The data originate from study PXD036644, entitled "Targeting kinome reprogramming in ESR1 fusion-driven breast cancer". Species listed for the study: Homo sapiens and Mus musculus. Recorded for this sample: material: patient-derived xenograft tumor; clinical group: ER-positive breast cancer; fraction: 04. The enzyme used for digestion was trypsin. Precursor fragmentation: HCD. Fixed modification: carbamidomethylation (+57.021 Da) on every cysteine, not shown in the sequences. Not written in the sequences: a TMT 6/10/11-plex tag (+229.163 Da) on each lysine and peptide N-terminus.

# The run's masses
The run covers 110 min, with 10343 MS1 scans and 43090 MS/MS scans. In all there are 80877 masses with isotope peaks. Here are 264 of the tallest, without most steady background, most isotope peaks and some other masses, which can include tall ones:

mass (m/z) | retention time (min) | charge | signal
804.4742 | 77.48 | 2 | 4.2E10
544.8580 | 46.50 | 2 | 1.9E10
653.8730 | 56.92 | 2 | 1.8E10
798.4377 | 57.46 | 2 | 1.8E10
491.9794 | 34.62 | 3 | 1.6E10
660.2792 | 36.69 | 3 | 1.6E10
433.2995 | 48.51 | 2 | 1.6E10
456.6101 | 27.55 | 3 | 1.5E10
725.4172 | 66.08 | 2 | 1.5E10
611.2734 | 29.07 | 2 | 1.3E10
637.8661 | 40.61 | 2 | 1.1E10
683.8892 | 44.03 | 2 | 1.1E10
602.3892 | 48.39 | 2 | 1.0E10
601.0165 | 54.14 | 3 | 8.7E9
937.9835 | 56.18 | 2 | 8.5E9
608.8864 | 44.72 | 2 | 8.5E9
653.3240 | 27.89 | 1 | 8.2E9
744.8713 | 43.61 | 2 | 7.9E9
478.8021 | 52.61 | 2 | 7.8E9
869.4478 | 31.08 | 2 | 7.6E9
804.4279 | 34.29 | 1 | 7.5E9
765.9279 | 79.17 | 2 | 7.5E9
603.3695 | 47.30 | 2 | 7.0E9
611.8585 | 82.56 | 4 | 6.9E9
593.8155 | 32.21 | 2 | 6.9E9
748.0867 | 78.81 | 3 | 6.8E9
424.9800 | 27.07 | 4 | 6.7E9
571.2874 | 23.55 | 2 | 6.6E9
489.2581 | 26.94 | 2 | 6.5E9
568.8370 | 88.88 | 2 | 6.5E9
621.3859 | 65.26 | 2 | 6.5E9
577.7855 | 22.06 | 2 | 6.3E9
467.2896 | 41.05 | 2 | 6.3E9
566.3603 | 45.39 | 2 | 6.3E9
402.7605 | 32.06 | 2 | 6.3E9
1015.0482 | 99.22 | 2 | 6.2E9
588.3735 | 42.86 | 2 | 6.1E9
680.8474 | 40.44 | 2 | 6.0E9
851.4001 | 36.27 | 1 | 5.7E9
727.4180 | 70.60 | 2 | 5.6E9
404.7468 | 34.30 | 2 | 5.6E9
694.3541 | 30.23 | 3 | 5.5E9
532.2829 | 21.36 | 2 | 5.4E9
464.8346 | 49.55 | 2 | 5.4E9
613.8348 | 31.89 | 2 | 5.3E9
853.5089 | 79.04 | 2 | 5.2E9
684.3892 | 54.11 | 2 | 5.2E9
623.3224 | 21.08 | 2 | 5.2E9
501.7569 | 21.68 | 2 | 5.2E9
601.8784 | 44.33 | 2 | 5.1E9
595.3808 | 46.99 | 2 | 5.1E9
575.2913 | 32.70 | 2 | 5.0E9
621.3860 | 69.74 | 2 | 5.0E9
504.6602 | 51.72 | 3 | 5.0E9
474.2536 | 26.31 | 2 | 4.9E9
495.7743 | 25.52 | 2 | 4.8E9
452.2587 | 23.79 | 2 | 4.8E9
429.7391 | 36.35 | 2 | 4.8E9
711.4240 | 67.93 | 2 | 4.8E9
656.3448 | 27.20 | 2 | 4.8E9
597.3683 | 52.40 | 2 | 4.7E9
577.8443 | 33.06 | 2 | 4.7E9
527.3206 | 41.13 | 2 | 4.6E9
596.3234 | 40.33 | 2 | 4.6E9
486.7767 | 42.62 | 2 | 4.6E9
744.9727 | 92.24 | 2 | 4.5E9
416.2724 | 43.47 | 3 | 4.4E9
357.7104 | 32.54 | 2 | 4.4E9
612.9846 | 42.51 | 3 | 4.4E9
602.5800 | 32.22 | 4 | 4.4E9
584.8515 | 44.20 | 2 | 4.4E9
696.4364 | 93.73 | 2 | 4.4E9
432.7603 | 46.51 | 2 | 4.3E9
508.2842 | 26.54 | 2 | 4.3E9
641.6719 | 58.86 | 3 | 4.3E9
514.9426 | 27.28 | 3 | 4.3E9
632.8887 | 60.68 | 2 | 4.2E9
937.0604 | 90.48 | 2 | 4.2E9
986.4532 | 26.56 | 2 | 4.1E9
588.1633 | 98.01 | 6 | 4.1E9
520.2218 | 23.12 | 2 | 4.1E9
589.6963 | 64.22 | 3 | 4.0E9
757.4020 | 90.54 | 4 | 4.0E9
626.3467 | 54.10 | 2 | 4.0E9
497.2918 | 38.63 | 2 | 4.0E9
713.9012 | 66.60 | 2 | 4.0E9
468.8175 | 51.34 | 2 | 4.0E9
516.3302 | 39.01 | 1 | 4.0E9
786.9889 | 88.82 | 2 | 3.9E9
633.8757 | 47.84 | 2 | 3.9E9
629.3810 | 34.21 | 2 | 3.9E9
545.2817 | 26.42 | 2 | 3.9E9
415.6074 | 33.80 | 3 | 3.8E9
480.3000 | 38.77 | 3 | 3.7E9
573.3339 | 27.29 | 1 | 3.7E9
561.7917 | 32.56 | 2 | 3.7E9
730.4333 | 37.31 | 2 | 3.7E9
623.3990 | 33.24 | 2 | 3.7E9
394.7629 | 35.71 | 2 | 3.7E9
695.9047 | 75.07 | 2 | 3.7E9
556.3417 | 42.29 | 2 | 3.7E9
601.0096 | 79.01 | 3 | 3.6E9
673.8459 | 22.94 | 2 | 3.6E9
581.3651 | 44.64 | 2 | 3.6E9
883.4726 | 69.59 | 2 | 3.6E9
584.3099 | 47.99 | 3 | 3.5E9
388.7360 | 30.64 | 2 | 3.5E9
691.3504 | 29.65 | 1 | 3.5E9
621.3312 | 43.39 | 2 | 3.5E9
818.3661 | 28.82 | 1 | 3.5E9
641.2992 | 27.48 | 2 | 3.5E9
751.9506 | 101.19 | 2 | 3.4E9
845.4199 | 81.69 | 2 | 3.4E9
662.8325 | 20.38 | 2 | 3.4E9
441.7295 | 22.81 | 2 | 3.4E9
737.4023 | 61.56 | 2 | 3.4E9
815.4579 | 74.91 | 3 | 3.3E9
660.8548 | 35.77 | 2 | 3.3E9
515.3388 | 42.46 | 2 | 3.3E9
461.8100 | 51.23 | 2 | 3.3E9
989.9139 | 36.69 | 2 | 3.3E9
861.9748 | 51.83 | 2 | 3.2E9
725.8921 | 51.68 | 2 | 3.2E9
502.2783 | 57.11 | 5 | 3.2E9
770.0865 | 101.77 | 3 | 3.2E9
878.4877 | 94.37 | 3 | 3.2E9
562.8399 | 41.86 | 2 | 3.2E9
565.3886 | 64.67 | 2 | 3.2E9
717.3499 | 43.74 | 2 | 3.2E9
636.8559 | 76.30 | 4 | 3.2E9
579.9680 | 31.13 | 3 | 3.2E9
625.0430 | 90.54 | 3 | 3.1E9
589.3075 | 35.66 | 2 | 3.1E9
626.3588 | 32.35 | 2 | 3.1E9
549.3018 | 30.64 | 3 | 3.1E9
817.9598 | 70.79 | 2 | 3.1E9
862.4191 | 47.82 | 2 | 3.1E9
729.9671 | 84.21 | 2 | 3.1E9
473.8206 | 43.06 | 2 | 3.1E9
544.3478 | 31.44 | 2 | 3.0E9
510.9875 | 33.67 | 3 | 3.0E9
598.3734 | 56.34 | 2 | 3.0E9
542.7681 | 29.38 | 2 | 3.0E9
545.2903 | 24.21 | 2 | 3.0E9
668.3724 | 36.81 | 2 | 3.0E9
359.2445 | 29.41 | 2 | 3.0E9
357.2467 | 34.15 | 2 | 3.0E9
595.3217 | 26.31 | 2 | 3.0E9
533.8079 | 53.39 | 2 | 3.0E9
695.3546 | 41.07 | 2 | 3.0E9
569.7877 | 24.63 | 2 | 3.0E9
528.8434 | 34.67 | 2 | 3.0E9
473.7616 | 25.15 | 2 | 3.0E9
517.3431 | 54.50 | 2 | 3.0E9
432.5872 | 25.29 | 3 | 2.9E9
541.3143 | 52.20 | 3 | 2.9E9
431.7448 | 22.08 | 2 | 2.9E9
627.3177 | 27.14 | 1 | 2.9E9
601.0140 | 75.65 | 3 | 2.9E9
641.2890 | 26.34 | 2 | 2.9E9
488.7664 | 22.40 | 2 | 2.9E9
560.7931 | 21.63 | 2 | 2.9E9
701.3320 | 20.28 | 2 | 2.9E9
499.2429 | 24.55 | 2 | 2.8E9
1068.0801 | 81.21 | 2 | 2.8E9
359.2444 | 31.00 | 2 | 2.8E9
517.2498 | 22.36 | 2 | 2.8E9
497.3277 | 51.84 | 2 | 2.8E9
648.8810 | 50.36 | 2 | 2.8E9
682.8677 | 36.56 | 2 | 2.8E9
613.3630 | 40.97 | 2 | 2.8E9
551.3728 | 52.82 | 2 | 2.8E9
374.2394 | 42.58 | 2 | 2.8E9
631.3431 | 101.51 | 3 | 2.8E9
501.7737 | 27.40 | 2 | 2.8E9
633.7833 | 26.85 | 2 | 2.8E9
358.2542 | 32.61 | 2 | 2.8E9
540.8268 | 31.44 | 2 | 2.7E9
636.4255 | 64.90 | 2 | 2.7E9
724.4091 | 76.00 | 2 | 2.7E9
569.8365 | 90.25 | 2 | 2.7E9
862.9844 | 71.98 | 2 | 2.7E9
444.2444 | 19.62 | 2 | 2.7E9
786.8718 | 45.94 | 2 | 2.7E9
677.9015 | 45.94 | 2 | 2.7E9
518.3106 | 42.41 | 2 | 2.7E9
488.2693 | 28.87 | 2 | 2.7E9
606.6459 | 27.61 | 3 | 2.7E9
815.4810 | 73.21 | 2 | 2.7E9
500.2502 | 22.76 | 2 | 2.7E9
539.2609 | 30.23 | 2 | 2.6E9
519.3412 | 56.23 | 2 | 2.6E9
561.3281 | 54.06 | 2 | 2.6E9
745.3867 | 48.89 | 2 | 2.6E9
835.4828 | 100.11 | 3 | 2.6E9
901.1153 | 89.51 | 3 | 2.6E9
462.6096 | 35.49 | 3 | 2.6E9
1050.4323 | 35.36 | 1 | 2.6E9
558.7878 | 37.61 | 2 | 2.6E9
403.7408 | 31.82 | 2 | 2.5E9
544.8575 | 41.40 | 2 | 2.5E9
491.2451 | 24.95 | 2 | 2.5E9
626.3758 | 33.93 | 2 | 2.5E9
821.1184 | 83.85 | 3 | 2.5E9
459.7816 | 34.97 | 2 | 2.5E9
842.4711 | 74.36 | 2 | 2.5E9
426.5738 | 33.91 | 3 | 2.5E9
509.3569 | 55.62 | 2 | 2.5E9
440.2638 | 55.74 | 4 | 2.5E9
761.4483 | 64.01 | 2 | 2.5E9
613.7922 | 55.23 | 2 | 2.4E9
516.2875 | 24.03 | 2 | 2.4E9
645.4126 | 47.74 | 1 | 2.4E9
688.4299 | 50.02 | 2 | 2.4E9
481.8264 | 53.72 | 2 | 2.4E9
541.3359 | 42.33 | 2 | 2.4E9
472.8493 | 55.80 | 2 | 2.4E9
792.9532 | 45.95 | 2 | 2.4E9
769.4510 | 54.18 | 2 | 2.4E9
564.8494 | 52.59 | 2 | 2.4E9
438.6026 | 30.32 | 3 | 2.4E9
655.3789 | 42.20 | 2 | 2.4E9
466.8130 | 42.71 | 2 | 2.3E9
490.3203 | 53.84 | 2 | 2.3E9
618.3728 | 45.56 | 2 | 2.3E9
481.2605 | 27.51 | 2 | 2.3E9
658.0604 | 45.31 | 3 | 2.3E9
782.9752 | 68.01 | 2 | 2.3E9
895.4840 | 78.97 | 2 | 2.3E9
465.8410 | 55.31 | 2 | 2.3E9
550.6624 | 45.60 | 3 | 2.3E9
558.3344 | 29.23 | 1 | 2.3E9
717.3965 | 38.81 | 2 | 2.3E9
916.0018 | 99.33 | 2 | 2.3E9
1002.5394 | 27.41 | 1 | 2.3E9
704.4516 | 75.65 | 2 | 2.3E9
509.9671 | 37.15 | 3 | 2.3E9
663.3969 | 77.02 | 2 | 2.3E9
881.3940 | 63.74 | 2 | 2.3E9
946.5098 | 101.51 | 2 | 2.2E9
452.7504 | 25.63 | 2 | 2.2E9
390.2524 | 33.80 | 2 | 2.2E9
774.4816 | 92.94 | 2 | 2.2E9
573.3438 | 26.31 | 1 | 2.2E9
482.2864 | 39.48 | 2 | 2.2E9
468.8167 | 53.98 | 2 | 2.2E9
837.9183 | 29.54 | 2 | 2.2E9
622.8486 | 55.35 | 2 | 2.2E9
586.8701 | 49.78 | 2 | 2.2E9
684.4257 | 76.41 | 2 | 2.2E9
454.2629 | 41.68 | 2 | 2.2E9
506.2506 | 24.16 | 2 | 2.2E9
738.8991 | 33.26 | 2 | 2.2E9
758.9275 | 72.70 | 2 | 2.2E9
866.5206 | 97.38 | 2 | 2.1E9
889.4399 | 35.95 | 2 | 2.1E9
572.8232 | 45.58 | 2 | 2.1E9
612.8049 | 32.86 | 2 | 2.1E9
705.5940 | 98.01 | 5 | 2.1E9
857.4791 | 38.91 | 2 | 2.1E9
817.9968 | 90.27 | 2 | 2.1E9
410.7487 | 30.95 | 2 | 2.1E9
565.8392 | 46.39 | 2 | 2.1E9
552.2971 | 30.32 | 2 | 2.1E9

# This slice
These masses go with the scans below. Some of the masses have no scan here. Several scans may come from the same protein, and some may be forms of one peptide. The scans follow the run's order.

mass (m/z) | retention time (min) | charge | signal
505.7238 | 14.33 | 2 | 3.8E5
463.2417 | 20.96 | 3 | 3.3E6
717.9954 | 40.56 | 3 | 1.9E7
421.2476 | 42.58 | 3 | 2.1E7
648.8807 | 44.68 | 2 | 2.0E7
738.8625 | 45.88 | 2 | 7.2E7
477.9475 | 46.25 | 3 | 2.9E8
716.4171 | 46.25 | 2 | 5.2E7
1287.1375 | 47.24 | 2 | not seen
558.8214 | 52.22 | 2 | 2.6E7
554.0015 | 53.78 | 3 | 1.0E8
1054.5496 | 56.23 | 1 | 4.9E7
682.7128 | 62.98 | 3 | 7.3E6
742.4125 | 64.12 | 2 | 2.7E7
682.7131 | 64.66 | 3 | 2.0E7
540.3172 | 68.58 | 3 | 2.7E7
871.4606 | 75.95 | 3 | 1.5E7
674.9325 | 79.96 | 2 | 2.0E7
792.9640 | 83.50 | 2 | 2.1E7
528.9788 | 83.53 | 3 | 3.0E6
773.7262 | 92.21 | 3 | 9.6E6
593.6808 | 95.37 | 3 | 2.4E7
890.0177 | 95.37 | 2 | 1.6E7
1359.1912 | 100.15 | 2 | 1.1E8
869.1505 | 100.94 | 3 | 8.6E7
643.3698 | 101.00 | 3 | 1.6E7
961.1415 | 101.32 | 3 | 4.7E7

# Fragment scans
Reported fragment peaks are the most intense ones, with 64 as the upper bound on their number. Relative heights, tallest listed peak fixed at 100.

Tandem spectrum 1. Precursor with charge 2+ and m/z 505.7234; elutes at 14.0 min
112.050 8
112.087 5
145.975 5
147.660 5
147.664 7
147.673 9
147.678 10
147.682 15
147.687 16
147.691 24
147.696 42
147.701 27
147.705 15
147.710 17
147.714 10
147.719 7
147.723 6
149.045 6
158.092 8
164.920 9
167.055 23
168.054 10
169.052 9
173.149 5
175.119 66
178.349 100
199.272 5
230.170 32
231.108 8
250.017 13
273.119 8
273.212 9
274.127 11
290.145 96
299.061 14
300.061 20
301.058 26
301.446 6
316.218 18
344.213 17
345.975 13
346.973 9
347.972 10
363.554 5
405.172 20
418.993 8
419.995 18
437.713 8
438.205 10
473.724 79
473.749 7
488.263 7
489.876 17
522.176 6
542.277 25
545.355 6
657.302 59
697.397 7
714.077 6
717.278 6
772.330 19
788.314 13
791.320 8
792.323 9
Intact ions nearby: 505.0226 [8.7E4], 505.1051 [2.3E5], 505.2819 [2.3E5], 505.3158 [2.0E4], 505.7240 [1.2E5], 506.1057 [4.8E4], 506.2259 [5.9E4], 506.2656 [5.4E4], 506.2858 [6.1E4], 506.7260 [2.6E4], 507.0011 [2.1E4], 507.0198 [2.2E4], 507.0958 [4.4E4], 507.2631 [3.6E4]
Proposed peptide: no confident match

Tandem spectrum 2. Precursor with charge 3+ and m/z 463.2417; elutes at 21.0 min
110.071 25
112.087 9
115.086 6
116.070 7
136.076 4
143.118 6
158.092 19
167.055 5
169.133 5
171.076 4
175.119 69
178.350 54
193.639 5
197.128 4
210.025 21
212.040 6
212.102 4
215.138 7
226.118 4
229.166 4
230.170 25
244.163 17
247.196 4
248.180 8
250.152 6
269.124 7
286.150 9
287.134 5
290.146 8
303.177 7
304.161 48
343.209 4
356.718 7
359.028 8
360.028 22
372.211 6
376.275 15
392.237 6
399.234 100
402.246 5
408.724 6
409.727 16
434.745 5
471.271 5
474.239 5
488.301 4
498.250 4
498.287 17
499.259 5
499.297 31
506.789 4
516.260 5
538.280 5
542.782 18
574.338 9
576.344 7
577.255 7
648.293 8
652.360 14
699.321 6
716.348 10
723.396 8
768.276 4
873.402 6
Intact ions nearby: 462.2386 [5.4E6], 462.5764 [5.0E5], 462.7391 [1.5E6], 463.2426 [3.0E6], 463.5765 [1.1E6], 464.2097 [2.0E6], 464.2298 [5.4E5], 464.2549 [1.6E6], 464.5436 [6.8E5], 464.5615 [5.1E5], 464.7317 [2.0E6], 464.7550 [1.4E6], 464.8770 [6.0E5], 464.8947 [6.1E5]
Proposed peptide: REPGAAGTDER - 99%
From: Proline-rich protein 5 (Prr5, Q812A5, Mus musculus)
Annotated peaks: 175.119 y(1) | 304.161 y(2) | 577.255 y(5) | 648.293 y(6) | 873.402 y(9) | 193.639 b(1)++ | 434.745 b(7)++ | 542.782 b(9)++ | 158.092 y(1)-NH3 | 286.150 y(2)-H2O | 287.134 y(2)-NH3 | 498.287 b(2)-NH3 | 652.360 b(4)-NH3 | 723.396 b(5)-NH3 | 226.118 int PGA | 112.087 imm R-NH3 | 230.170 tag ion

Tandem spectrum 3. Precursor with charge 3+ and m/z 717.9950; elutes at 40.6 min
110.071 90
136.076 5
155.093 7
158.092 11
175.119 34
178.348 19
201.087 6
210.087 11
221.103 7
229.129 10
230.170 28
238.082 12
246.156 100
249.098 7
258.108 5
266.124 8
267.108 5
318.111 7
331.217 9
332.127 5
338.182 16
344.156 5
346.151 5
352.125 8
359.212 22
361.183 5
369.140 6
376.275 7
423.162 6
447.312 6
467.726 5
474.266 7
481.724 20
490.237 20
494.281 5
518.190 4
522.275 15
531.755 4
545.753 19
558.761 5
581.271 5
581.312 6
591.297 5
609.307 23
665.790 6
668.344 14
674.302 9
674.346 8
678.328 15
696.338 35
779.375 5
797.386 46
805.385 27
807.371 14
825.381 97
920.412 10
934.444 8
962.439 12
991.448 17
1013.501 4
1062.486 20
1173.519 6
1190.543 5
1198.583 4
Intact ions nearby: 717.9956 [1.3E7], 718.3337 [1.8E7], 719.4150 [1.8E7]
Proposed peptide: EYSSEHQAADMAEIDAR - 99%
From: Centrosomal protein CCDC61 (CCDC61, Q9Y6R9, Homo sapiens)
Annotated peaks: 175.119 y(1) | 246.156 y(2) | 361.183 y(3) | 474.266 y(4) | 674.346 y(6) | 805.385 y(7) | 920.412 y(8) | 991.448 y(9) | 1062.486 y(10) | 1190.543 y(11) | 359.212 b(1) | 522.275 b(2) | 609.307 b(3) | 696.338 b(4) | 825.381 b(5) | 962.439 b(6) | 481.724 b(6)++ | 545.753 b(7)++ | 581.271 b(8)++ | 674.302 b(10)++ | 158.092 y(1)-NH3 | 229.129 y(2)-NH3 | 344.156 y(3)-NH3 | 1173.519 y(11)-NH3 | 591.297 b(3)-H2O | 678.328 b(4)-H2O | 807.371 b(5)-H2O | 665.790 b(10)-NH3++ | 331.217 a(1) | 494.281 a(2) | 581.312 a(3) | 668.344 a(4) | 797.386 a(5) | 934.444 a(6) | 201.087 int AE | 249.098 int EH-H2O | 258.108 int AAD | 266.124 int HQ | 267.108 int EH | 318.111 int ADM | 332.127 int MAE | 110.071 imm H | 136.076 imm Y | 230.170 tag ion

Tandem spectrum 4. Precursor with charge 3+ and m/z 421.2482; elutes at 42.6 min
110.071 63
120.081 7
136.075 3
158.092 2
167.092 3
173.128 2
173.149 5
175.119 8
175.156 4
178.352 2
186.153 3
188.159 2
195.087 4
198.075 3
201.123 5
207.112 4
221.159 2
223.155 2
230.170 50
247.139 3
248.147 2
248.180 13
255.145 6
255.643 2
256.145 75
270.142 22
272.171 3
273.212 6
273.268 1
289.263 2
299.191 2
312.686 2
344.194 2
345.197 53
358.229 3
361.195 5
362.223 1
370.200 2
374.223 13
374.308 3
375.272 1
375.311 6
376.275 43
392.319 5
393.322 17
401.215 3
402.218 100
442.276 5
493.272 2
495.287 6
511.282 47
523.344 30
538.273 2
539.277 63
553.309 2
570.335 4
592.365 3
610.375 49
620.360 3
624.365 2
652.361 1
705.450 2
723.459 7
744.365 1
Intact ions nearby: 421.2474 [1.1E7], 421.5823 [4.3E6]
Proposed peptide: N[Deamidated]GHLSFK - 99%
From: Glucosamine-6-phosphate deaminase 2 (GNPDA2, Q8TDQ7, Homo sapiens)
Annotated peaks: 376.275 y(1) | 523.344 y(2) | 610.375 y(3) | 723.459 y(4) | 345.197 b(1) | 402.218 b(2) | 539.277 b(3) | 270.142 b(3)++ | 652.361 b(4) | 370.200 b(5)++ | 592.365 y(3)-H2O | 705.450 y(4)-H2O | 361.195 b(5)-H2O++ | 374.223 a(2) | 511.282 a(3) | 624.365 a(4) | 167.092 int GH-CO | 173.128 int LS-CO | 195.087 int GH | 201.123 int LS | 110.071 imm H | 120.081 imm F | 230.170 tag ion

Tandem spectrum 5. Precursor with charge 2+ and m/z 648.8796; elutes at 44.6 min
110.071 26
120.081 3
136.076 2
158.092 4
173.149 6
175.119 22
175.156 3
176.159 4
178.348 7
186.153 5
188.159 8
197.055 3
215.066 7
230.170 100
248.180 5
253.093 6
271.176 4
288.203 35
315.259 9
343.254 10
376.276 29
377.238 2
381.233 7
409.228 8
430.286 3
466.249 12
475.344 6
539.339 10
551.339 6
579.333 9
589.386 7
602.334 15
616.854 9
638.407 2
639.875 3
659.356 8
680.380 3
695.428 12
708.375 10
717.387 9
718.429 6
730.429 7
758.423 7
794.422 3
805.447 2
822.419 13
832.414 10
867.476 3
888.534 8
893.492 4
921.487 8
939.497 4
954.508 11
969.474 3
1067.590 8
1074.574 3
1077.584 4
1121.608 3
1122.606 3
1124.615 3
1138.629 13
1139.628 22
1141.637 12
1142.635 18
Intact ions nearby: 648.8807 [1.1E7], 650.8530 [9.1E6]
Proposed peptide: ISGDGVYK - 99%
From: Peptide chain release factor 1, mitochondrial (MTRF1, O75570, Homo sapiens)
Annotated peaks: 376.276 y(1) | 539.339 y(2) | 638.407 y(3) | 695.428 y(4) | 867.476 y(6) | 954.508 y(7) | 343.254 b(1) | 430.286 b(2) | 602.334 b(4) | 659.356 b(5) | 758.423 b(6) | 921.487 b(7) | 315.259 a(1) | 730.429 a(6) | 893.492 a(7) | 639.875 precursor-H2O++ | 136.076 imm Y | 230.170 tag ion

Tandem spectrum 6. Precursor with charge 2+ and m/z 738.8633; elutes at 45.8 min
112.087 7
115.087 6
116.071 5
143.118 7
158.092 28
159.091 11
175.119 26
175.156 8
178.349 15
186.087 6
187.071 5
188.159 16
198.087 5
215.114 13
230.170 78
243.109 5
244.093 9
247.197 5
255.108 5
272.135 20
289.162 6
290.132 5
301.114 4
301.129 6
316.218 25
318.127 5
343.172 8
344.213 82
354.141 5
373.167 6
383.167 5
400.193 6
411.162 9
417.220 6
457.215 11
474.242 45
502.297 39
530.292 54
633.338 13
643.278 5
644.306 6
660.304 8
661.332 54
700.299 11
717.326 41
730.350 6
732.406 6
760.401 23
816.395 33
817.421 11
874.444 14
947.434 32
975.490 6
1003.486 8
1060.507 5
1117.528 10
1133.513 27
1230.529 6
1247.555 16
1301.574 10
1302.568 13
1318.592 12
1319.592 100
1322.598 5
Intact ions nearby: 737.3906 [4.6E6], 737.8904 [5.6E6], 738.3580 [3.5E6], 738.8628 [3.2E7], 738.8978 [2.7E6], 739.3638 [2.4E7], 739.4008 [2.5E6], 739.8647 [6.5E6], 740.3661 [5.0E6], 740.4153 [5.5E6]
Proposed peptide: NWMVGGEGGAGGR - 99%
From: Ubiquinol-cytochrome-c reductase complex assembly factor 3 (UQCC3, Q6UW78, Homo sapiens)
Annotated peaks: 175.119 y(1) | 289.162 y(3) | 417.220 y(5) | 474.242 y(6) | 660.304 y(8) | 717.326 y(9) | 816.395 y(10) | 947.434 y(11) | 1133.513 y(12) | 344.213 b(1) | 530.292 b(2) | 661.332 b(3) | 760.401 b(4) | 817.421 b(5) | 874.444 b(6) | 1003.486 b(7) | 1060.507 b(8) | 1117.528 b(9) | 158.092 y(1)-NH3 | 215.114 y(2)-NH3 | 272.135 y(3)-NH3 | 343.172 y(4)-NH3 | 400.193 y(5)-NH3 | 457.215 y(6)-NH3 | 643.278 y(8)-NH3 | 700.299 y(9)-NH3 | 644.306 b(3)-NH3 | 316.218 a(1) | 502.297 a(2) | 633.338 a(3) | 732.406 a(4) | 975.490 a(7) | 730.350 precursor-NH3++ | 186.087 int GGA | 187.071 int GE | 243.109 int GGAG | 244.093 int GGE | 290.132 int WM-CO | 301.114 int GGEG | 318.127 int WM | 112.087 imm R-NH3 | 159.091 imm W | 230.170 tag ion

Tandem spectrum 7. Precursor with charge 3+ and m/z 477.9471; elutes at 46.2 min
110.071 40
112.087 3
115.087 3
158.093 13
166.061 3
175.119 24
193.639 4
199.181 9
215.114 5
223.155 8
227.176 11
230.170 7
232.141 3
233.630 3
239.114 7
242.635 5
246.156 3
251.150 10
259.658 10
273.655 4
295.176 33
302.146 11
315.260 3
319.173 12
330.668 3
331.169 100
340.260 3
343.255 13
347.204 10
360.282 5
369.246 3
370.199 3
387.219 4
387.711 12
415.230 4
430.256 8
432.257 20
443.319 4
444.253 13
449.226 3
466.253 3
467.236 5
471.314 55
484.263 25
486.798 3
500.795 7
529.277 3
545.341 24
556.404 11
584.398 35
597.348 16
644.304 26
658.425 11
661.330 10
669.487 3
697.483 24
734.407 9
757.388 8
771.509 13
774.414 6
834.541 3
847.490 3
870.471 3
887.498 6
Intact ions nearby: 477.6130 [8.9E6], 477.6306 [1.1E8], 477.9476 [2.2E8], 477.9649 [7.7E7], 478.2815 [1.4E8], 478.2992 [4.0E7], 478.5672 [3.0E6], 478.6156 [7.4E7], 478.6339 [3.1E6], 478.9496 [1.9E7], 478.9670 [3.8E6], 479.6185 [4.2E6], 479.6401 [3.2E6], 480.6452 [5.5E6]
Proposed peptide: RCDIIIISGR - 99%
From: Vigilin (HDLBP, Q00341, Homo sapiens)
Annotated peaks: 175.119 y(1) | 232.141 y(2) | 319.173 y(3) | 432.257 y(4) | 545.341 y(5) | 658.425 y(6) | 771.509 y(7) | 193.639 b(1)++ | 273.655 b(2)++ | 661.330 b(3) | 331.169 b(3)++ | 774.414 b(4) | 387.711 b(4)++ | 887.498 b(5) | 444.253 b(5)++ | 500.795 b(6)++ | 158.093 y(1)-NH3 | 215.114 y(2)-NH3 | 302.146 y(3)-NH3 | 415.230 y(4)-NH3 | 529.277 b(2)-NH3 | 644.304 b(3)-NH3 | 757.388 b(4)-NH3 | 870.471 b(5)-NH3 | 199.181 int II-CO | 227.176 int II | 340.260 int III | 112.087 imm R-NH3 | 230.170 tag ion

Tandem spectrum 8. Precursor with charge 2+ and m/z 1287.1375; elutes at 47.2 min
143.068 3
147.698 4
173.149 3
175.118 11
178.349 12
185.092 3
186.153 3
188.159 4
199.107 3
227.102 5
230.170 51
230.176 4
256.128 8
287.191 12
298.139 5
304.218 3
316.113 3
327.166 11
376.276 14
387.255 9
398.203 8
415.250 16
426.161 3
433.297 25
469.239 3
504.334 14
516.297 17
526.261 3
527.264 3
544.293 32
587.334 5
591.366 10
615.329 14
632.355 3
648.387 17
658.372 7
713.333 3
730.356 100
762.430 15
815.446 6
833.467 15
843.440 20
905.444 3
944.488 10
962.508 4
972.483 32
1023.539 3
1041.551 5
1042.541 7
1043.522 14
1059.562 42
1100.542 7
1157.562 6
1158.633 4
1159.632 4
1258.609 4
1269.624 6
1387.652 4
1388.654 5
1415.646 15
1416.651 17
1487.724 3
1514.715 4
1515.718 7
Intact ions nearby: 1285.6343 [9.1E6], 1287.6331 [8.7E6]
Proposed peptide: GQEADLEAGGEEVPEANGSAGK - 99%
From: Cell growth-regulating nucleolar protein (LYAR, Q9NX58, Homo sapiens)
Annotated peaks: 376.276 y(1) | 433.297 y(2) | 504.334 y(3) | 591.366 y(4) | 648.387 y(5) | 762.430 y(6) | 833.467 y(7) | 962.508 y(8) | 1059.562 y(9) | 1158.633 y(10) | 287.191 b(1) | 415.250 b(2) | 544.293 b(3) | 615.329 b(4) | 730.356 b(5) | 843.440 b(6) | 972.483 b(7) | 1043.522 b(8) | 1100.542 b(9) | 1157.562 b(10) | 1415.646 b(12) | 1514.715 b(13) | 1041.551 y(9)-H2O | 1042.541 y(9)-NH3 | 527.264 b(3)-NH3 | 713.333 b(5)-NH3 | 387.255 a(2) | 516.297 a(3) | 587.334 a(4) | 815.446 a(6) | 944.488 a(7) | 1387.652 a(12) | 199.107 int PE-CO | 227.102 int PE | 298.139 int PEA | 316.113 int EAD | 230.170 tag ion | 1159.632 y(10) iso1 | 1388.654 a(12) iso1 | 1416.651 b(12) iso1 | 1515.718 b(13) iso1

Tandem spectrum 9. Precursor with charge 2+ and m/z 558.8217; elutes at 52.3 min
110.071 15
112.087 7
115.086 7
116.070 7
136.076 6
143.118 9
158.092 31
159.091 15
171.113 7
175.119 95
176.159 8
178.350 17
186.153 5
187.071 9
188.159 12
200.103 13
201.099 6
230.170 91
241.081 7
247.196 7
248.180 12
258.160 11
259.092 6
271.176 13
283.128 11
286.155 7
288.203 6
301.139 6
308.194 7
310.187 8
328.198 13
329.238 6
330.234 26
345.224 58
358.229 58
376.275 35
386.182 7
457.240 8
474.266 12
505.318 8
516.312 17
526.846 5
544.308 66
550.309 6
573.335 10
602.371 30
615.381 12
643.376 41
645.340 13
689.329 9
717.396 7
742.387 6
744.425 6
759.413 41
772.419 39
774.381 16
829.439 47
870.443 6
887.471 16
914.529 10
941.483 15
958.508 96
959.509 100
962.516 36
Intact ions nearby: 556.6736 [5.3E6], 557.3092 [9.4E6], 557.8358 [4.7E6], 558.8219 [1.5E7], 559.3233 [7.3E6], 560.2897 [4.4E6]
Proposed peptide: QWVEGLR - 99%
From: 1-phosphatidylinositol 4,5-bisphosphate phosphodiesterase beta-4 (PLCB4, Q15147, Homo sapiens)
Annotated peaks: 175.119 y(1) | 288.203 y(2) | 345.224 y(3) | 474.266 y(4) | 573.335 y(5) | 759.413 y(6) | 358.229 b(1) | 544.308 b(2) | 643.376 b(3) | 772.419 b(4) | 829.439 b(5) | 158.092 y(1)-NH3 | 271.176 y(2)-NH3 | 328.198 y(3)-NH3 | 457.240 y(4)-NH3 | 742.387 y(6)-NH3 | 330.234 a(1) | 516.312 a(2) | 615.381 a(3) | 744.425 a(4) | 550.309 precursor-NH3++ | 143.118 int GL-CO | 171.113 int GL | 187.071 int EG | 258.160 int WV-CO | 286.155 int WV | 112.087 imm R-NH3 | 159.091 imm W | 230.170 tag ion

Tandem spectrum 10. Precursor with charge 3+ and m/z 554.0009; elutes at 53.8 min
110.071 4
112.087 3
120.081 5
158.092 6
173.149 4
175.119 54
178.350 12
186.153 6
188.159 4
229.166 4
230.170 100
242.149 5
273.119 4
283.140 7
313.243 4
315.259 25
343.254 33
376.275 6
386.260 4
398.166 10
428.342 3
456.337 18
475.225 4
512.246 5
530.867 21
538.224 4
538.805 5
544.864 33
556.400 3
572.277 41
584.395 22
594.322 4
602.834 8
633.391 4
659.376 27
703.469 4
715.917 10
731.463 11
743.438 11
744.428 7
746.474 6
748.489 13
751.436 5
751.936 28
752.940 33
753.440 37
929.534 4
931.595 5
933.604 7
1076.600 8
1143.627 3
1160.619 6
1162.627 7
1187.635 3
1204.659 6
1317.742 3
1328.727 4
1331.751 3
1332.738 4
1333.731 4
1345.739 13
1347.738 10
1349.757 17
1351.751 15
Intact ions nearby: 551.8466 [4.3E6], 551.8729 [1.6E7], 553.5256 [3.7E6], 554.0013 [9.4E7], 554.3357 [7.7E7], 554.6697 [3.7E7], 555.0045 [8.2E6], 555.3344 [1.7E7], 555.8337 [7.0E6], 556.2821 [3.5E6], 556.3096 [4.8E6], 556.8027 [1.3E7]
Proposed peptide: IIQFKPGQDR - 99%
From: Glucosamine-6-phosphate deaminase 2 (GNPDA2, Q8TDQ7, Homo sapiens)
Annotated peaks: 175.119 y(1) | 475.225 y(4) | 572.277 y(5) | 929.534 y(6) | 1076.600 y(7) | 538.805 y(7)++ | 1204.659 y(8) | 602.834 y(8)++ | 1317.742 y(9) | 659.376 y(9)++ | 343.254 b(1) | 456.337 b(2) | 584.395 b(3) | 731.463 b(4) | 544.864 b(5)++ | 743.438 b(9)++ | 158.092 y(1)-NH3 | 273.119 y(2)-NH3 | 1187.635 y(8)-NH3 | 594.322 y(8)-NH3++ | 315.259 a(1) | 428.342 a(2) | 556.400 a(3) | 703.469 a(4) | 242.149 int IQ | 283.140 int PGQ | 398.166 int PGQD | 633.391 int QFK | 746.474 int IQFK | 112.087 imm R-NH3 | 120.081 imm F | 230.170 tag ion

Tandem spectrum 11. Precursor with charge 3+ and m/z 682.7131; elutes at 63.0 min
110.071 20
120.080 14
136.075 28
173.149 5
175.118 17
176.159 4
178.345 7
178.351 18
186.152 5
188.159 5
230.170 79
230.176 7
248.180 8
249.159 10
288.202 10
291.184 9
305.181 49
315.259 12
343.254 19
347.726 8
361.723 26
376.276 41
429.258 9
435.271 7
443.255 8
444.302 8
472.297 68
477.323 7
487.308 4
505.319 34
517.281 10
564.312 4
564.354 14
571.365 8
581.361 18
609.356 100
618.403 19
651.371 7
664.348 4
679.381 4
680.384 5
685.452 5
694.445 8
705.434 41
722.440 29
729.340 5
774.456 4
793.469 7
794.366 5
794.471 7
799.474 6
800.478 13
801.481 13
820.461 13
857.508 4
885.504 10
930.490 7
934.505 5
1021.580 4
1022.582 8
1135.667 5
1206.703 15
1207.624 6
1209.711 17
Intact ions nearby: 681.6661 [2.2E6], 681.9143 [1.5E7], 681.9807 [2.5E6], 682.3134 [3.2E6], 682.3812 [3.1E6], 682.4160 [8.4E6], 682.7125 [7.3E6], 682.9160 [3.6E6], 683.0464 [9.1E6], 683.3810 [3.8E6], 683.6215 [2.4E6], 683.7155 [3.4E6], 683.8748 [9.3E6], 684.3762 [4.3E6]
Proposed peptide: LEHLYLNNN[Deamidated]SIEK - 98%
From: Prolargin (PRELP, P51888, Homo sapiens)
Annotated peaks: 376.276 y(1) | 505.319 y(2) | 618.403 y(3) | 705.434 y(4) | 820.461 y(5) | 934.505 y(6) | 343.254 b(1) | 472.297 b(2) | 609.356 b(3) | 305.181 b(3)++ | 722.440 b(4) | 361.723 b(4)++ | 885.504 b(5) | 443.255 b(5)++ | 487.308 y(2)-H2O | 315.259 a(1) | 444.302 a(2) | 581.361 a(3) | 694.445 a(4) | 857.508 a(5) | 110.071 imm H | 136.075 imm Y | 230.170 tag ion

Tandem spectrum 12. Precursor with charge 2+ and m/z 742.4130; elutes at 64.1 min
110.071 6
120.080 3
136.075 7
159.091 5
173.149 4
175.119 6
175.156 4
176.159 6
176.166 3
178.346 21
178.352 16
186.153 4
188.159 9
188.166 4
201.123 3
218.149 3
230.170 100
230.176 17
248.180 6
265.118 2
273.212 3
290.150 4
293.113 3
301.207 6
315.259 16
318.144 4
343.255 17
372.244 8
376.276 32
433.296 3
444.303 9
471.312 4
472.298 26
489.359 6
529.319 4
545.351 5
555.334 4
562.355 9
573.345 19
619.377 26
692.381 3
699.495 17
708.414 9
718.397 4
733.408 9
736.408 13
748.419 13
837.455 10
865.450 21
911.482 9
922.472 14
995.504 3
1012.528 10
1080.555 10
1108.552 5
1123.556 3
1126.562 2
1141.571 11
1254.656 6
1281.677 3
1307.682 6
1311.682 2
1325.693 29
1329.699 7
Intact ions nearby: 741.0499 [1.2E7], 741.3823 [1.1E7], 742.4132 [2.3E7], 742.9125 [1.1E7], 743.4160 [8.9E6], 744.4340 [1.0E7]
Proposed peptide: LETYEGWK - 99%
From: Secretion-regulating guanine nucleotide exchange factor (SERGEF, Q9UGK8, Homo sapiens)
Annotated peaks: 376.276 y(1) | 562.355 y(2) | 619.377 y(3) | 748.419 y(4) | 911.482 y(5) | 1012.528 y(6) | 1141.571 y(7) | 343.255 b(1) | 472.298 b(2) | 573.345 b(3) | 736.408 b(4) | 865.450 b(5) | 922.472 b(6) | 1108.552 b(7) | 995.504 y(6)-NH3 | 1123.556 y(7)-H2O | 555.334 b(3)-H2O | 718.397 b(4)-H2O | 315.259 a(1) | 444.303 a(2) | 545.351 a(3) | 708.414 a(4) | 837.455 a(5) | 1080.555 a(7) | 733.408 precursor-H2O++ | 265.118 int TY | 293.113 int YE | 136.075 imm Y | 159.091 imm W | 230.170 tag ion

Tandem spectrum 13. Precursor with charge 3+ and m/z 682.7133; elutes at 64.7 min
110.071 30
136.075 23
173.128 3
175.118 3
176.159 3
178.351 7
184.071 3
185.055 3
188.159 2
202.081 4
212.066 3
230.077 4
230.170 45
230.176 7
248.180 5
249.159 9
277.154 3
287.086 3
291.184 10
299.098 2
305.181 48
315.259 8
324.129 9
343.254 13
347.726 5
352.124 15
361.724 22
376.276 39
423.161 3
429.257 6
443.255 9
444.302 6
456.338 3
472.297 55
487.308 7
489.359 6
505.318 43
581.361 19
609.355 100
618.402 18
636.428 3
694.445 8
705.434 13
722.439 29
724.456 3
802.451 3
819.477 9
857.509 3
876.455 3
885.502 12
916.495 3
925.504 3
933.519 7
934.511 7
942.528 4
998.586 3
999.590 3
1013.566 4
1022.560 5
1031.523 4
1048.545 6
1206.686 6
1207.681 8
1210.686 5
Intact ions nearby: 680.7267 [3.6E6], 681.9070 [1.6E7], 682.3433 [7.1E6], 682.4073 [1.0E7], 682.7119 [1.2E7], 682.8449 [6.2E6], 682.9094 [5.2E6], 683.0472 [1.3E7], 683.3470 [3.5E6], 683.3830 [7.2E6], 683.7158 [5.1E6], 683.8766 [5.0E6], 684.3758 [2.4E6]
The same precursor as scan 11, but 2 min later. A modification may sit on another residue here, which would move the fragments between the two sites. Recurring here: scan 11's b(4), b(4)++, b(5), b(5)++, y(1), y(2), y(3) and y(4).
Proposed peptide: LEHLYLN[Deamidated]NNSIEK - 80% / LEHLYLNN[Deamidated]NSIEK - 20%
The site of the modification is ambiguous.
From: Prolargin (PRELP, P51888, Homo sapiens)
Annotated peaks (first sequence): 376.276 y(1) | 505.318 y(2) | 618.402 y(3) | 705.434 y(4) | 819.477 y(5) | 933.519 y(6) | 1048.545 y(7) | 343.254 b(1) | 472.297 b(2) | 609.355 b(3) | 305.181 b(3)++ | 722.439 b(4) | 361.724 b(4)++ | 885.502 b(5) | 443.255 b(5)++ | 998.586 b(6) | 487.308 y(2)-H2O | 802.451 y(5)-NH3 | 916.495 y(6)-NH3 | 1031.523 y(7)-NH3 | 315.259 a(1) | 444.302 a(2) | 581.361 a(3) | 694.445 a(4) | 857.509 a(5) | 184.071 int NS-H2O | 202.081 int NS | 230.077 int N[Deamidated]N | 249.159 int LY-CO | 277.154 int LY | 110.071 imm H | 136.075 imm Y | 230.170 tag ion | 999.590 b(6) iso1

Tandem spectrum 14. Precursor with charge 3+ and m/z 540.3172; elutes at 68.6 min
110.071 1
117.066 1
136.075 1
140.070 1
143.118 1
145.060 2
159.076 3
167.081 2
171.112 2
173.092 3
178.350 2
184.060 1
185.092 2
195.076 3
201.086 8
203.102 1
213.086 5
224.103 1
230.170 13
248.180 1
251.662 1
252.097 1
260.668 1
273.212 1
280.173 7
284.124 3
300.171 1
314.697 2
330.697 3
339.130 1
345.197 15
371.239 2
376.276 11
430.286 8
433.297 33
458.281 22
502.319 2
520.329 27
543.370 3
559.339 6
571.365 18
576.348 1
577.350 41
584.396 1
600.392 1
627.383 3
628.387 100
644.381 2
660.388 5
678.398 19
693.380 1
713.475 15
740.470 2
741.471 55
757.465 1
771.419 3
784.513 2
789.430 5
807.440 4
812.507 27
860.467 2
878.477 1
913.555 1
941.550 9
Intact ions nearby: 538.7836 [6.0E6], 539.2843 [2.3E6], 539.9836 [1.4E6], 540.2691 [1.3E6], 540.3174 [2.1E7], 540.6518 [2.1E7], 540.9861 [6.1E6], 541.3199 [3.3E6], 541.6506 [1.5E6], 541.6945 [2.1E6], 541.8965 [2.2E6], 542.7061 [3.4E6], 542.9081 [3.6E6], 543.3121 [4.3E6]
Proposed peptide: DIIGLAETGSGK - 99%
From: Probable ATP-dependent RNA helicase DDX47 (DDX47, Q9H0S4, Homo sapiens)
Annotated peaks: 376.276 y(1) | 433.297 y(2) | 520.329 y(3) | 260.668 y(3)++ | 577.350 y(4) | 678.398 y(5) | 807.440 y(6) | 878.477 y(7) | 345.197 b(1) | 458.281 b(2) | 571.365 b(3) | 628.387 b(4) | 741.471 b(5) | 812.507 b(6) | 941.550 b(7) | 502.319 y(3)-H2O | 251.662 y(3)-H2O++ | 559.339 y(4)-H2O | 280.173 y(4)-H2O++ | 660.388 y(5)-H2O | 330.697 y(5)-H2O++ | 789.430 y(6)-H2O | 860.467 y(7)-H2O | 430.286 a(2) | 543.370 a(3) | 600.392 a(4) | 713.475 a(5) | 784.513 a(6) | 913.555 a(7) | 117.066 int GS-CO | 143.118 int IG-CO | 145.060 int GS | 159.076 int TG | 171.112 int IG | 173.092 int AE-CO | 201.086 int AE | 230.170 tag ion

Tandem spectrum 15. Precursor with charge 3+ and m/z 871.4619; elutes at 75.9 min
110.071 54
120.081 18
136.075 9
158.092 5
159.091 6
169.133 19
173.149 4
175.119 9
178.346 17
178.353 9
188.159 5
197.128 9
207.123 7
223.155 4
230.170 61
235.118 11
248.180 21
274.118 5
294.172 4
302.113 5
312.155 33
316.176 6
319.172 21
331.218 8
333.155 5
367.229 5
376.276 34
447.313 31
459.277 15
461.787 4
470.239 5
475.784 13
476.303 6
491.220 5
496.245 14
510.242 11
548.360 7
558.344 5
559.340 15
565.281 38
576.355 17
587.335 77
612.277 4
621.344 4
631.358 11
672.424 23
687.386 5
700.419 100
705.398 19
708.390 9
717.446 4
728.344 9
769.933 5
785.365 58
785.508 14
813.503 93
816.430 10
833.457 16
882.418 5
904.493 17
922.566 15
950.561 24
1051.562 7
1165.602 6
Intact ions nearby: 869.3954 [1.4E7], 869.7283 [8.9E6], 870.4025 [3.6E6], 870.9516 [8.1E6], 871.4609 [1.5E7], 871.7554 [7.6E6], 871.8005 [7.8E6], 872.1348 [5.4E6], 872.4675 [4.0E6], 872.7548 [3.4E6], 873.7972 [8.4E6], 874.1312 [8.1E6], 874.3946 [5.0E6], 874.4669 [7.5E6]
Proposed peptide: TQQLLHPVDWNFAQEEAK - 99%
From: Protein CLN8 (Cln8, Q9QUK3, Mus musculus)
Annotated peaks: 376.276 y(1) | 447.313 y(2) | 576.355 y(3) | 705.398 y(4) | 833.457 y(5) | 904.493 y(6) | 1051.562 y(7) | 1165.602 y(8) | 331.218 b(1) | 459.277 b(2) | 587.335 b(3) | 700.419 b(4) | 813.503 b(5) | 950.561 b(6) | 475.784 b(6)++ | 631.358 b(9)++ | 558.344 y(3)-H2O | 687.386 y(4)-H2O | 816.430 y(5)-NH3 | 559.340 a(3) | 672.424 a(4) | 785.508 a(5) | 922.566 a(6) | 169.133 int PV-CO | 197.128 int PV | 207.123 int HP-CO | 235.118 int HP | 274.118 int DW-CO | 302.113 int DW | 312.155 int PVD | 333.155 int NFA | 612.277 int PVDWN | 110.071 imm H | 120.081 imm F | 159.091 imm W | 230.170 tag ion

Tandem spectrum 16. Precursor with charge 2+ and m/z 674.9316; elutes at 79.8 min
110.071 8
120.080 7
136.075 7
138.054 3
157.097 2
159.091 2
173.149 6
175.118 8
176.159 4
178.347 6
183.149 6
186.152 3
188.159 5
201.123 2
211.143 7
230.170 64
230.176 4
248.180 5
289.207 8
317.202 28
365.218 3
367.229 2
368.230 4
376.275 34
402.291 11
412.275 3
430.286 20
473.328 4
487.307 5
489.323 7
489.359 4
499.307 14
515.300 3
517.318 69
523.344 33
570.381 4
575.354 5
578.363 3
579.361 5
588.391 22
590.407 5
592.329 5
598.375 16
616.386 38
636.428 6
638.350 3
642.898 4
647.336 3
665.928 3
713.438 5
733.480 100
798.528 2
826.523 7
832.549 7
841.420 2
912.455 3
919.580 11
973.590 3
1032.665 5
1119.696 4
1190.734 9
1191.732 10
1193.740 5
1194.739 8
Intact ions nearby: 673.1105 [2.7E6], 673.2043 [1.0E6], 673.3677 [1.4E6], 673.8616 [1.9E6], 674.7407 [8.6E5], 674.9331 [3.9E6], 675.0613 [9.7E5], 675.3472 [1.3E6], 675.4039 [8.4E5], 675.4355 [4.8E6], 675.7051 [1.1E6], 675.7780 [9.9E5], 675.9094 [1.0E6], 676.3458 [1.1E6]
Proposed peptide: SISVPIFK - 99%
From: Vigilin (HDLBP, Q00341, Homo sapiens)
Annotated peaks: 376.275 y(1) | 523.344 y(2) | 636.428 y(3) | 733.480 y(4) | 832.549 y(5) | 919.580 y(6) | 1032.665 y(7) | 317.202 b(1) | 430.286 b(2) | 517.318 b(3) | 616.386 b(4) | 713.438 b(5) | 826.523 b(6) | 973.590 b(7) | 412.275 b(2)-H2O | 499.307 b(3)-H2O | 598.375 b(4)-H2O | 289.207 a(1) | 402.291 a(2) | 489.323 a(3) | 588.391 a(4) | 798.528 a(6) | 665.928 precursor-H2O++ | 183.149 int PI-CO | 201.123 int IS | 211.143 int PI | 120.080 imm F | 230.170 tag ion

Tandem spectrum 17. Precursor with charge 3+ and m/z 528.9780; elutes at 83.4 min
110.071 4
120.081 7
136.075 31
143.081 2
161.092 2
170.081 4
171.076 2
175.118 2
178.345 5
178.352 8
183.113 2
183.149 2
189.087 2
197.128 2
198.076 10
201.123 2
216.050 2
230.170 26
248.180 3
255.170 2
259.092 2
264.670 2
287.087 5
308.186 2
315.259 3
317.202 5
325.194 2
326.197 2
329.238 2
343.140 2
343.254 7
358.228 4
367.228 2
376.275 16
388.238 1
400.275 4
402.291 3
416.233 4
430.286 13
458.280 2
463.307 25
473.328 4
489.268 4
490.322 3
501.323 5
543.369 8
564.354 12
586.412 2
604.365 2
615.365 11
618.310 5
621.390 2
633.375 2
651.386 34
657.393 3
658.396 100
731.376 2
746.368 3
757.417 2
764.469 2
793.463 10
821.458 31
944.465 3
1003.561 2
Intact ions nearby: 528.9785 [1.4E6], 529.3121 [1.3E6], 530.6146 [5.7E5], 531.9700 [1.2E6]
Proposed peptide: SILDYISTSK - 99%
From: COP9 signalosome complex subunit 2 (COPS2, P61201, Homo sapiens)
Annotated peaks: 376.275 y(1) | 463.307 y(2) | 564.354 y(3) | 651.386 y(4) | 326.197 y(4)++ | 764.469 y(5) | 317.202 b(1) | 430.286 b(2) | 543.369 b(3) | 658.396 b(4) | 821.458 b(5) | 633.375 y(4)-H2O | 1003.561 b(7)-H2O | 402.291 a(2) | 793.463 a(5) | 161.092 int ST-CO | 171.076 int ST-H2O | 183.113 int IS-H2O | 189.087 int ST | 201.123 int IS | 136.075 imm Y | 230.170 tag ion

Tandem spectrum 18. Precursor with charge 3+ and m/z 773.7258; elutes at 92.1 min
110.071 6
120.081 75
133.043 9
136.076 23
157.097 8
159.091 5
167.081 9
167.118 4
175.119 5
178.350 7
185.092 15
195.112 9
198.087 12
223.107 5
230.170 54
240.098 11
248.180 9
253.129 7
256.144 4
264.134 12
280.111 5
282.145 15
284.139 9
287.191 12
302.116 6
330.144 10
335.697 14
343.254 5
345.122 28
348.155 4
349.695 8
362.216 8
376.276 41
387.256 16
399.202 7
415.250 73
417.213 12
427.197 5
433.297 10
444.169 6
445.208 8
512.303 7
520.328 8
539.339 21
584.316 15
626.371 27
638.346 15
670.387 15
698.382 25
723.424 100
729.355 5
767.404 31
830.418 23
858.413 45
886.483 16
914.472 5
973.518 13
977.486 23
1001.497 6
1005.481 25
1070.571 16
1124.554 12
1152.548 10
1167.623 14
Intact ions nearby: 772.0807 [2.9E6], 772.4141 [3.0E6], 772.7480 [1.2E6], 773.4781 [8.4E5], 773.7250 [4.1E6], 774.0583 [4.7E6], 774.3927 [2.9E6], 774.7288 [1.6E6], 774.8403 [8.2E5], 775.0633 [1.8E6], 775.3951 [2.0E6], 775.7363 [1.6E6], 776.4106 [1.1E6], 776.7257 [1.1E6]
Proposed peptide: GQPWCFFPPSYPSYK - 99%
From: Lysosomal alpha-glucosidase (GAA, P10253, Homo sapiens)
Annotated peaks: 376.276 y(1) | 539.339 y(2) | 626.371 y(3) | 723.424 y(4) | 362.216 y(4)++ | 886.483 y(5) | 973.518 y(6) | 1070.571 y(7) | 1167.623 y(8) | 584.316 y(8)++ | 287.191 b(1) | 415.250 b(2) | 512.303 b(3) | 698.382 b(4) | 858.413 b(5) | 1005.481 b(6) | 1152.548 b(7) | 387.256 a(2) | 670.387 a(4) | 830.418 a(5) | 977.486 a(6) | 1124.554 a(7) | 157.097 int PS-CO | 167.081 int PS-H2O | 167.118 int PP-CO | 185.092 int PS | 195.112 int PP | 256.144 int PW-CO | 264.134 int PPS-H2O | 282.145 int PPS | 284.139 int PW | 330.144 int PSY-H2O | 348.155 int PSY | 444.169 int PWC | 445.208 int PPSY | 120.081 imm F | 133.043 imm C(cam) | 136.076 imm Y | 159.091 imm W | 230.170 tag ion

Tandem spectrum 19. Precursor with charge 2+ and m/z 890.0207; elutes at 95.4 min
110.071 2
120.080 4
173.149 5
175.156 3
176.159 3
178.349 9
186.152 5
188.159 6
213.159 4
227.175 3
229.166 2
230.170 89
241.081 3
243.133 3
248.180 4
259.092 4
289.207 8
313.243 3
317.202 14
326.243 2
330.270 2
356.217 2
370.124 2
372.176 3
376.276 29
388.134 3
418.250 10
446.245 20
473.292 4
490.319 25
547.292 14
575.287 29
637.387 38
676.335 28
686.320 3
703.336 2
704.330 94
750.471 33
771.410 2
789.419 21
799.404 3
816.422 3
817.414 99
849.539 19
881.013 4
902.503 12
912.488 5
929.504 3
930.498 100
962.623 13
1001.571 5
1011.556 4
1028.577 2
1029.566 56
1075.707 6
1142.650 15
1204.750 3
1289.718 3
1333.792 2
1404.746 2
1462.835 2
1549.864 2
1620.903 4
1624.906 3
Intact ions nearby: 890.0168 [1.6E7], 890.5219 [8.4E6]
Proposed peptide: SEEELLVIFNK - 99%
From: Cell growth-regulating nucleolar protein (LYAR, Q9NX58, Homo sapiens)
Annotated peaks: 376.276 y(1) | 490.319 y(2) | 637.387 y(3) | 750.471 y(4) | 849.539 y(5) | 962.623 y(6) | 1075.707 y(7) | 1204.750 y(8) | 1333.792 y(9) | 1462.835 y(10) | 317.202 b(1) | 446.245 b(2) | 575.287 b(3) | 704.330 b(4) | 817.414 b(5) | 930.498 b(6) | 1029.566 b(7) | 1142.650 b(8) | 1289.718 b(9) | 473.292 y(2)-NH3 | 686.320 b(4)-H2O | 799.404 b(5)-H2O | 912.488 b(6)-H2O | 1011.556 b(7)-H2O | 289.207 a(1) | 418.250 a(2) | 547.292 a(3) | 676.335 a(4) | 789.419 a(5) | 902.503 a(6) | 1001.571 a(7) | 881.013 precursor-H2O++ | 213.159 int LV | 227.175 int LL | 241.081 int EE-H2O | 243.133 int EL | 259.092 int EE | 326.243 int LLV | 356.217 int ELL | 370.124 int EEE-H2O | 372.176 int EEL | 388.134 int EEE | 120.080 imm F | 230.170 tag ion

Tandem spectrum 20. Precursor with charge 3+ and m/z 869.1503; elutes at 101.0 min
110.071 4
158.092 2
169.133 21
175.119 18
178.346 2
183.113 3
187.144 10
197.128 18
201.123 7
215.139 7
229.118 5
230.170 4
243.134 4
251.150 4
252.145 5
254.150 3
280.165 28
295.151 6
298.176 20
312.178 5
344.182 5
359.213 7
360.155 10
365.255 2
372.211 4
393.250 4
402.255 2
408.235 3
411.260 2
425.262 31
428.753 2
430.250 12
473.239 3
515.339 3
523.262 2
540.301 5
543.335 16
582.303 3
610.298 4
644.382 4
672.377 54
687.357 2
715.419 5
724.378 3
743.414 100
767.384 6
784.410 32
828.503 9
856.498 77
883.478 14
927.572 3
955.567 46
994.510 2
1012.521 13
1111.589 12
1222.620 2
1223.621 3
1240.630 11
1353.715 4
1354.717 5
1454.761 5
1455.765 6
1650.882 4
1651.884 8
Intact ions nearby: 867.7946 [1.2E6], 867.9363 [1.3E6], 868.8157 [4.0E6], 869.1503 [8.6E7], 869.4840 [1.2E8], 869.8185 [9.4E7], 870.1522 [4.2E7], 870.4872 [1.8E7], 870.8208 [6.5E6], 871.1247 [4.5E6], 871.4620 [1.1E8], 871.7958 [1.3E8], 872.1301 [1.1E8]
Proposed peptide: EALEALVPVTIEVEVPFDLHR - 99%
From: Vigilin (HDLBP, Q00341, Homo sapiens)
Annotated peaks: 175.119 y(1) | 312.178 y(2) | 425.262 y(3) | 687.357 y(5) | 344.182 y(5)++ | 784.410 y(6) | 883.478 y(7) | 1012.521 y(8) | 1111.589 y(9) | 1240.630 y(10) | 1353.715 y(11) | 1454.761 y(12) | 1650.882 y(14) | 359.213 b(1) | 430.250 b(2) | 543.335 b(3) | 672.377 b(4) | 743.414 b(5) | 856.498 b(6) | 955.567 b(7) | 158.092 y(1)-NH3 | 295.151 y(2)-NH3 | 408.235 y(3)-NH3 | 523.262 y(4)-NH3 | 767.384 y(6)-NH3 | 994.510 y(8)-H2O | 1222.620 y(10)-H2O | 402.255 a(2) | 515.339 a(3) | 644.382 a(4) | 715.419 a(5) | 828.503 a(6) | 927.572 a(7) | 169.133 int VP-CO | 183.113 int VT-H2O | 187.144 int TI-CO | 197.128 int VP | 201.123 int VT | 215.139 int TI | 229.118 int EV | 243.134 int LE | 251.150 int LH | 280.165 int PVT-H2O | 298.176 int PVT | 360.155 int PFD | 411.260 int PVTI | 473.239 int EVPF | 540.301 int PVTIE | 610.298 int PFDLH | 110.071 imm H | 230.170 tag ion | 1223.621 y(10)-H2O iso1 | 1354.717 y(11) iso1 | 1455.765 y(12) iso1 | 1651.884 y(14) iso1

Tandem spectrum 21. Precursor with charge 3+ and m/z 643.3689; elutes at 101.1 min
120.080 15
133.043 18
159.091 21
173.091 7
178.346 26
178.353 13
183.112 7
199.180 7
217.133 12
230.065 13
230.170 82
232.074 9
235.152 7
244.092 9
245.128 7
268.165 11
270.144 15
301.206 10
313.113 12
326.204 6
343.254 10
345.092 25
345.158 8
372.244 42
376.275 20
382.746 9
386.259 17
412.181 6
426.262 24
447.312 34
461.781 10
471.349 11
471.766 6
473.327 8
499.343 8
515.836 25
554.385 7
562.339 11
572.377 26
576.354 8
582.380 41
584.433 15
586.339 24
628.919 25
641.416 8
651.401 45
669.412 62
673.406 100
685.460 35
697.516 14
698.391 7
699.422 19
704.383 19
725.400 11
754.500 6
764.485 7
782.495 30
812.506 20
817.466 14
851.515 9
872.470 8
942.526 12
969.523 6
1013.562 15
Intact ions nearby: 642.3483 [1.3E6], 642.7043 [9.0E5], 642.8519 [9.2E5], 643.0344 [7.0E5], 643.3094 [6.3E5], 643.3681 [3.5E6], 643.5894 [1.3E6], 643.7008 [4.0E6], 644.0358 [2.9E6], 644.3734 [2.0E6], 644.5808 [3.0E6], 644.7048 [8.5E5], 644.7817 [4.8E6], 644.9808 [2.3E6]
Proposed peptide: LNEILFPFYDAK - 99%
From: 1-phosphatidylinositol 4,5-bisphosphate phosphodiesterase beta-4 (PLCB4, Q15147, Homo sapiens)
Annotated peaks: 376.275 y(1) | 447.312 y(2) | 562.339 y(3) | 725.400 y(4) | 872.470 y(5) | 969.523 y(6) | 343.254 b(1) | 586.339 b(3) | 699.422 b(4) | 812.506 b(5) | 120.080 imm F | 230.170 tag ion

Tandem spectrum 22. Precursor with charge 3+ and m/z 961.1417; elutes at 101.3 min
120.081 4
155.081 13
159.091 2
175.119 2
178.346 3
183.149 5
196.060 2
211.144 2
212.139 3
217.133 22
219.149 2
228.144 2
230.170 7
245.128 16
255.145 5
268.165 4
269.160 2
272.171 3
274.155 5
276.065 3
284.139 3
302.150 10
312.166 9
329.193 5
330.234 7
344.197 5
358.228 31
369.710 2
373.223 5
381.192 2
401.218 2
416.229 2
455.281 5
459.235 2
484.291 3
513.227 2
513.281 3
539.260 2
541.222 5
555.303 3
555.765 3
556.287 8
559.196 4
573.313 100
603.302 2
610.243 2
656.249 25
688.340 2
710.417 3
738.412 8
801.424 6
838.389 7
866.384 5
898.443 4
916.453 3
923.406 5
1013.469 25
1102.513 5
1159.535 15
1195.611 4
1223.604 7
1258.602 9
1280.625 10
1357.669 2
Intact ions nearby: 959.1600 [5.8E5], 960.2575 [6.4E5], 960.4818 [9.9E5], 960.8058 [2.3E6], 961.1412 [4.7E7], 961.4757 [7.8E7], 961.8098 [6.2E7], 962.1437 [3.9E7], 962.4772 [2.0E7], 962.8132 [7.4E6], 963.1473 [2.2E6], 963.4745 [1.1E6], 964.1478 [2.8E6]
Proposed peptide: QPPWCDPLGPFVVGGEDLDPFGPR - 99%
From: Proteasome inhibitor PI31 subunit (PSMF1, Q92530, Homo sapiens)
Annotated peaks: 175.119 y(1) | 272.171 y(2) | 329.193 y(3) | 573.313 y(5) | 688.340 y(6) | 801.424 y(7) | 401.218 y(7)++ | 916.453 y(8) | 1102.513 y(10) | 1159.535 y(11) | 1258.602 y(12) | 1357.669 y(13) | 358.228 b(1) | 455.281 b(2) | 738.412 b(4) | 898.443 b(5) | 1013.469 b(6) | 1223.604 b(8) | 1280.625 b(9) | 255.145 y(2)-NH3 | 312.166 y(3)-NH3 | 459.235 y(4)-NH3 | 556.287 y(5)-NH3 | 330.234 a(1) | 710.417 a(4) | 1195.611 a(8) | 155.081 int GP | 183.149 int PL-CO | 211.144 int PL | 217.133 int PF-CO | 245.128 int PF | 268.165 int PLG | 276.065 int CD | 284.139 int PW | 302.150 int GPF | 344.197 int PFV | 381.192 int PPW | 541.222 int PPWC | 559.196 int PWCD | 656.249 int PPWCD | 120.081 imm F | 159.091 imm W | 230.170 tag ion

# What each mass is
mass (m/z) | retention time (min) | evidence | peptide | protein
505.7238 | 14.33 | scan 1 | unlabelled | -
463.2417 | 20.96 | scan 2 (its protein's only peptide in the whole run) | REPGAAGTDER | Prr5 (rests on one peptide)
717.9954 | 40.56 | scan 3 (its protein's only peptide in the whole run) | EYSSEHQAADMAEIDAR | CCDC61 (rests on one peptide)
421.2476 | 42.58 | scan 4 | N[Deamidated]GHLSFK | GNPDA2
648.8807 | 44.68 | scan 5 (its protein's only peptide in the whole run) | ISGDGVYK | MTRF1 (rests on one peptide)
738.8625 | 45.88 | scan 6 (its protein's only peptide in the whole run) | NWMVGGEGGAGGR | UQCC3 (rests on one peptide)
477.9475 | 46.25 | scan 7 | RCDIIIISGR | HDLBP
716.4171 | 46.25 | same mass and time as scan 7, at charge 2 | RCDIIIISGR | HDLBP
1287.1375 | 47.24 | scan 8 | GQEADLEAGGEEVPEANGSAGK | LYAR
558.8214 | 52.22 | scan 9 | QWVEGLR | PLCB4
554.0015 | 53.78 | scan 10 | IIQFKPGQDR | GNPDA2
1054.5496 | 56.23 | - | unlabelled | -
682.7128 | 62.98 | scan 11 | LEHLYLNNN[Deamidated]SIEK | PRELP
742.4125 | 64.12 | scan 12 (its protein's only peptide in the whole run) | LETYEGWK | SERGEF (rests on one peptide)
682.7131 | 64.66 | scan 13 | LEHLYLN[Deamidated]NNSIEK (site uncertain) | PRELP
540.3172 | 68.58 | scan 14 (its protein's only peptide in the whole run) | DIIGLAETGSGK | DDX47 (rests on one peptide)
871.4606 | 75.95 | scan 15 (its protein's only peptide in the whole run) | TQQLLHPVDWNFAQEEAK | Cln8 (rests on one peptide)
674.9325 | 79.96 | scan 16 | SISVPIFK | HDLBP
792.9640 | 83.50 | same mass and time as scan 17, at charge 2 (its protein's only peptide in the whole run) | SILDYISTSK | COPS2 (rests on one peptide)
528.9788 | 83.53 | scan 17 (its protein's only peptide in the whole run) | SILDYISTSK | COPS2 (rests on one peptide)
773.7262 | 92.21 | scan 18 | GQPWCFFPPSYPSYK | GAA
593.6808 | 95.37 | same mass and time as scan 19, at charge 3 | SEEELLVIFNK | LYAR
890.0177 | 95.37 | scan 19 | SEEELLVIFNK | LYAR
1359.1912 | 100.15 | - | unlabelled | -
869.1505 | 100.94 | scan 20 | EALEALVPVTIEVEVPFDLHR | HDLBP
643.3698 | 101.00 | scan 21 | LNEILFPFYDAK | PLCB4
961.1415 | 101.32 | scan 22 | QPPWCDPLGPFVVGGEDLDPFGPR | PSMF1

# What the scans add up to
- Scans 4 and 10: 2 peptides of Glucosamine-6-phosphate deaminase 2 (GNPDA2, Q8TDQ7, Homo sapiens). These scans cover residues 24-33 and 58-64 of its 276 residues.
- Scans 7, 16 and 20: 3 peptides of Vigilin (HDLBP, Q00341, Homo sapiens). These scans cover residues 583-590, 947-956 and 965-985 of its 1268 residues.
- Scans 8 and 19: 2 peptides of Cell growth-regulating nucleolar protein (LYAR, Q9NX58, Homo sapiens). These scans cover residues 226-247 and 350-360 of its 379 residues.
- Scans 9 and 21: 2 peptides of 1-phosphatidylinositol 4,5-bisphosphate phosphodiesterase beta-4 (PLCB4, Q15147, Homo sapiens). These scans cover residues 124-130 and 255-266 of its 1175 residues.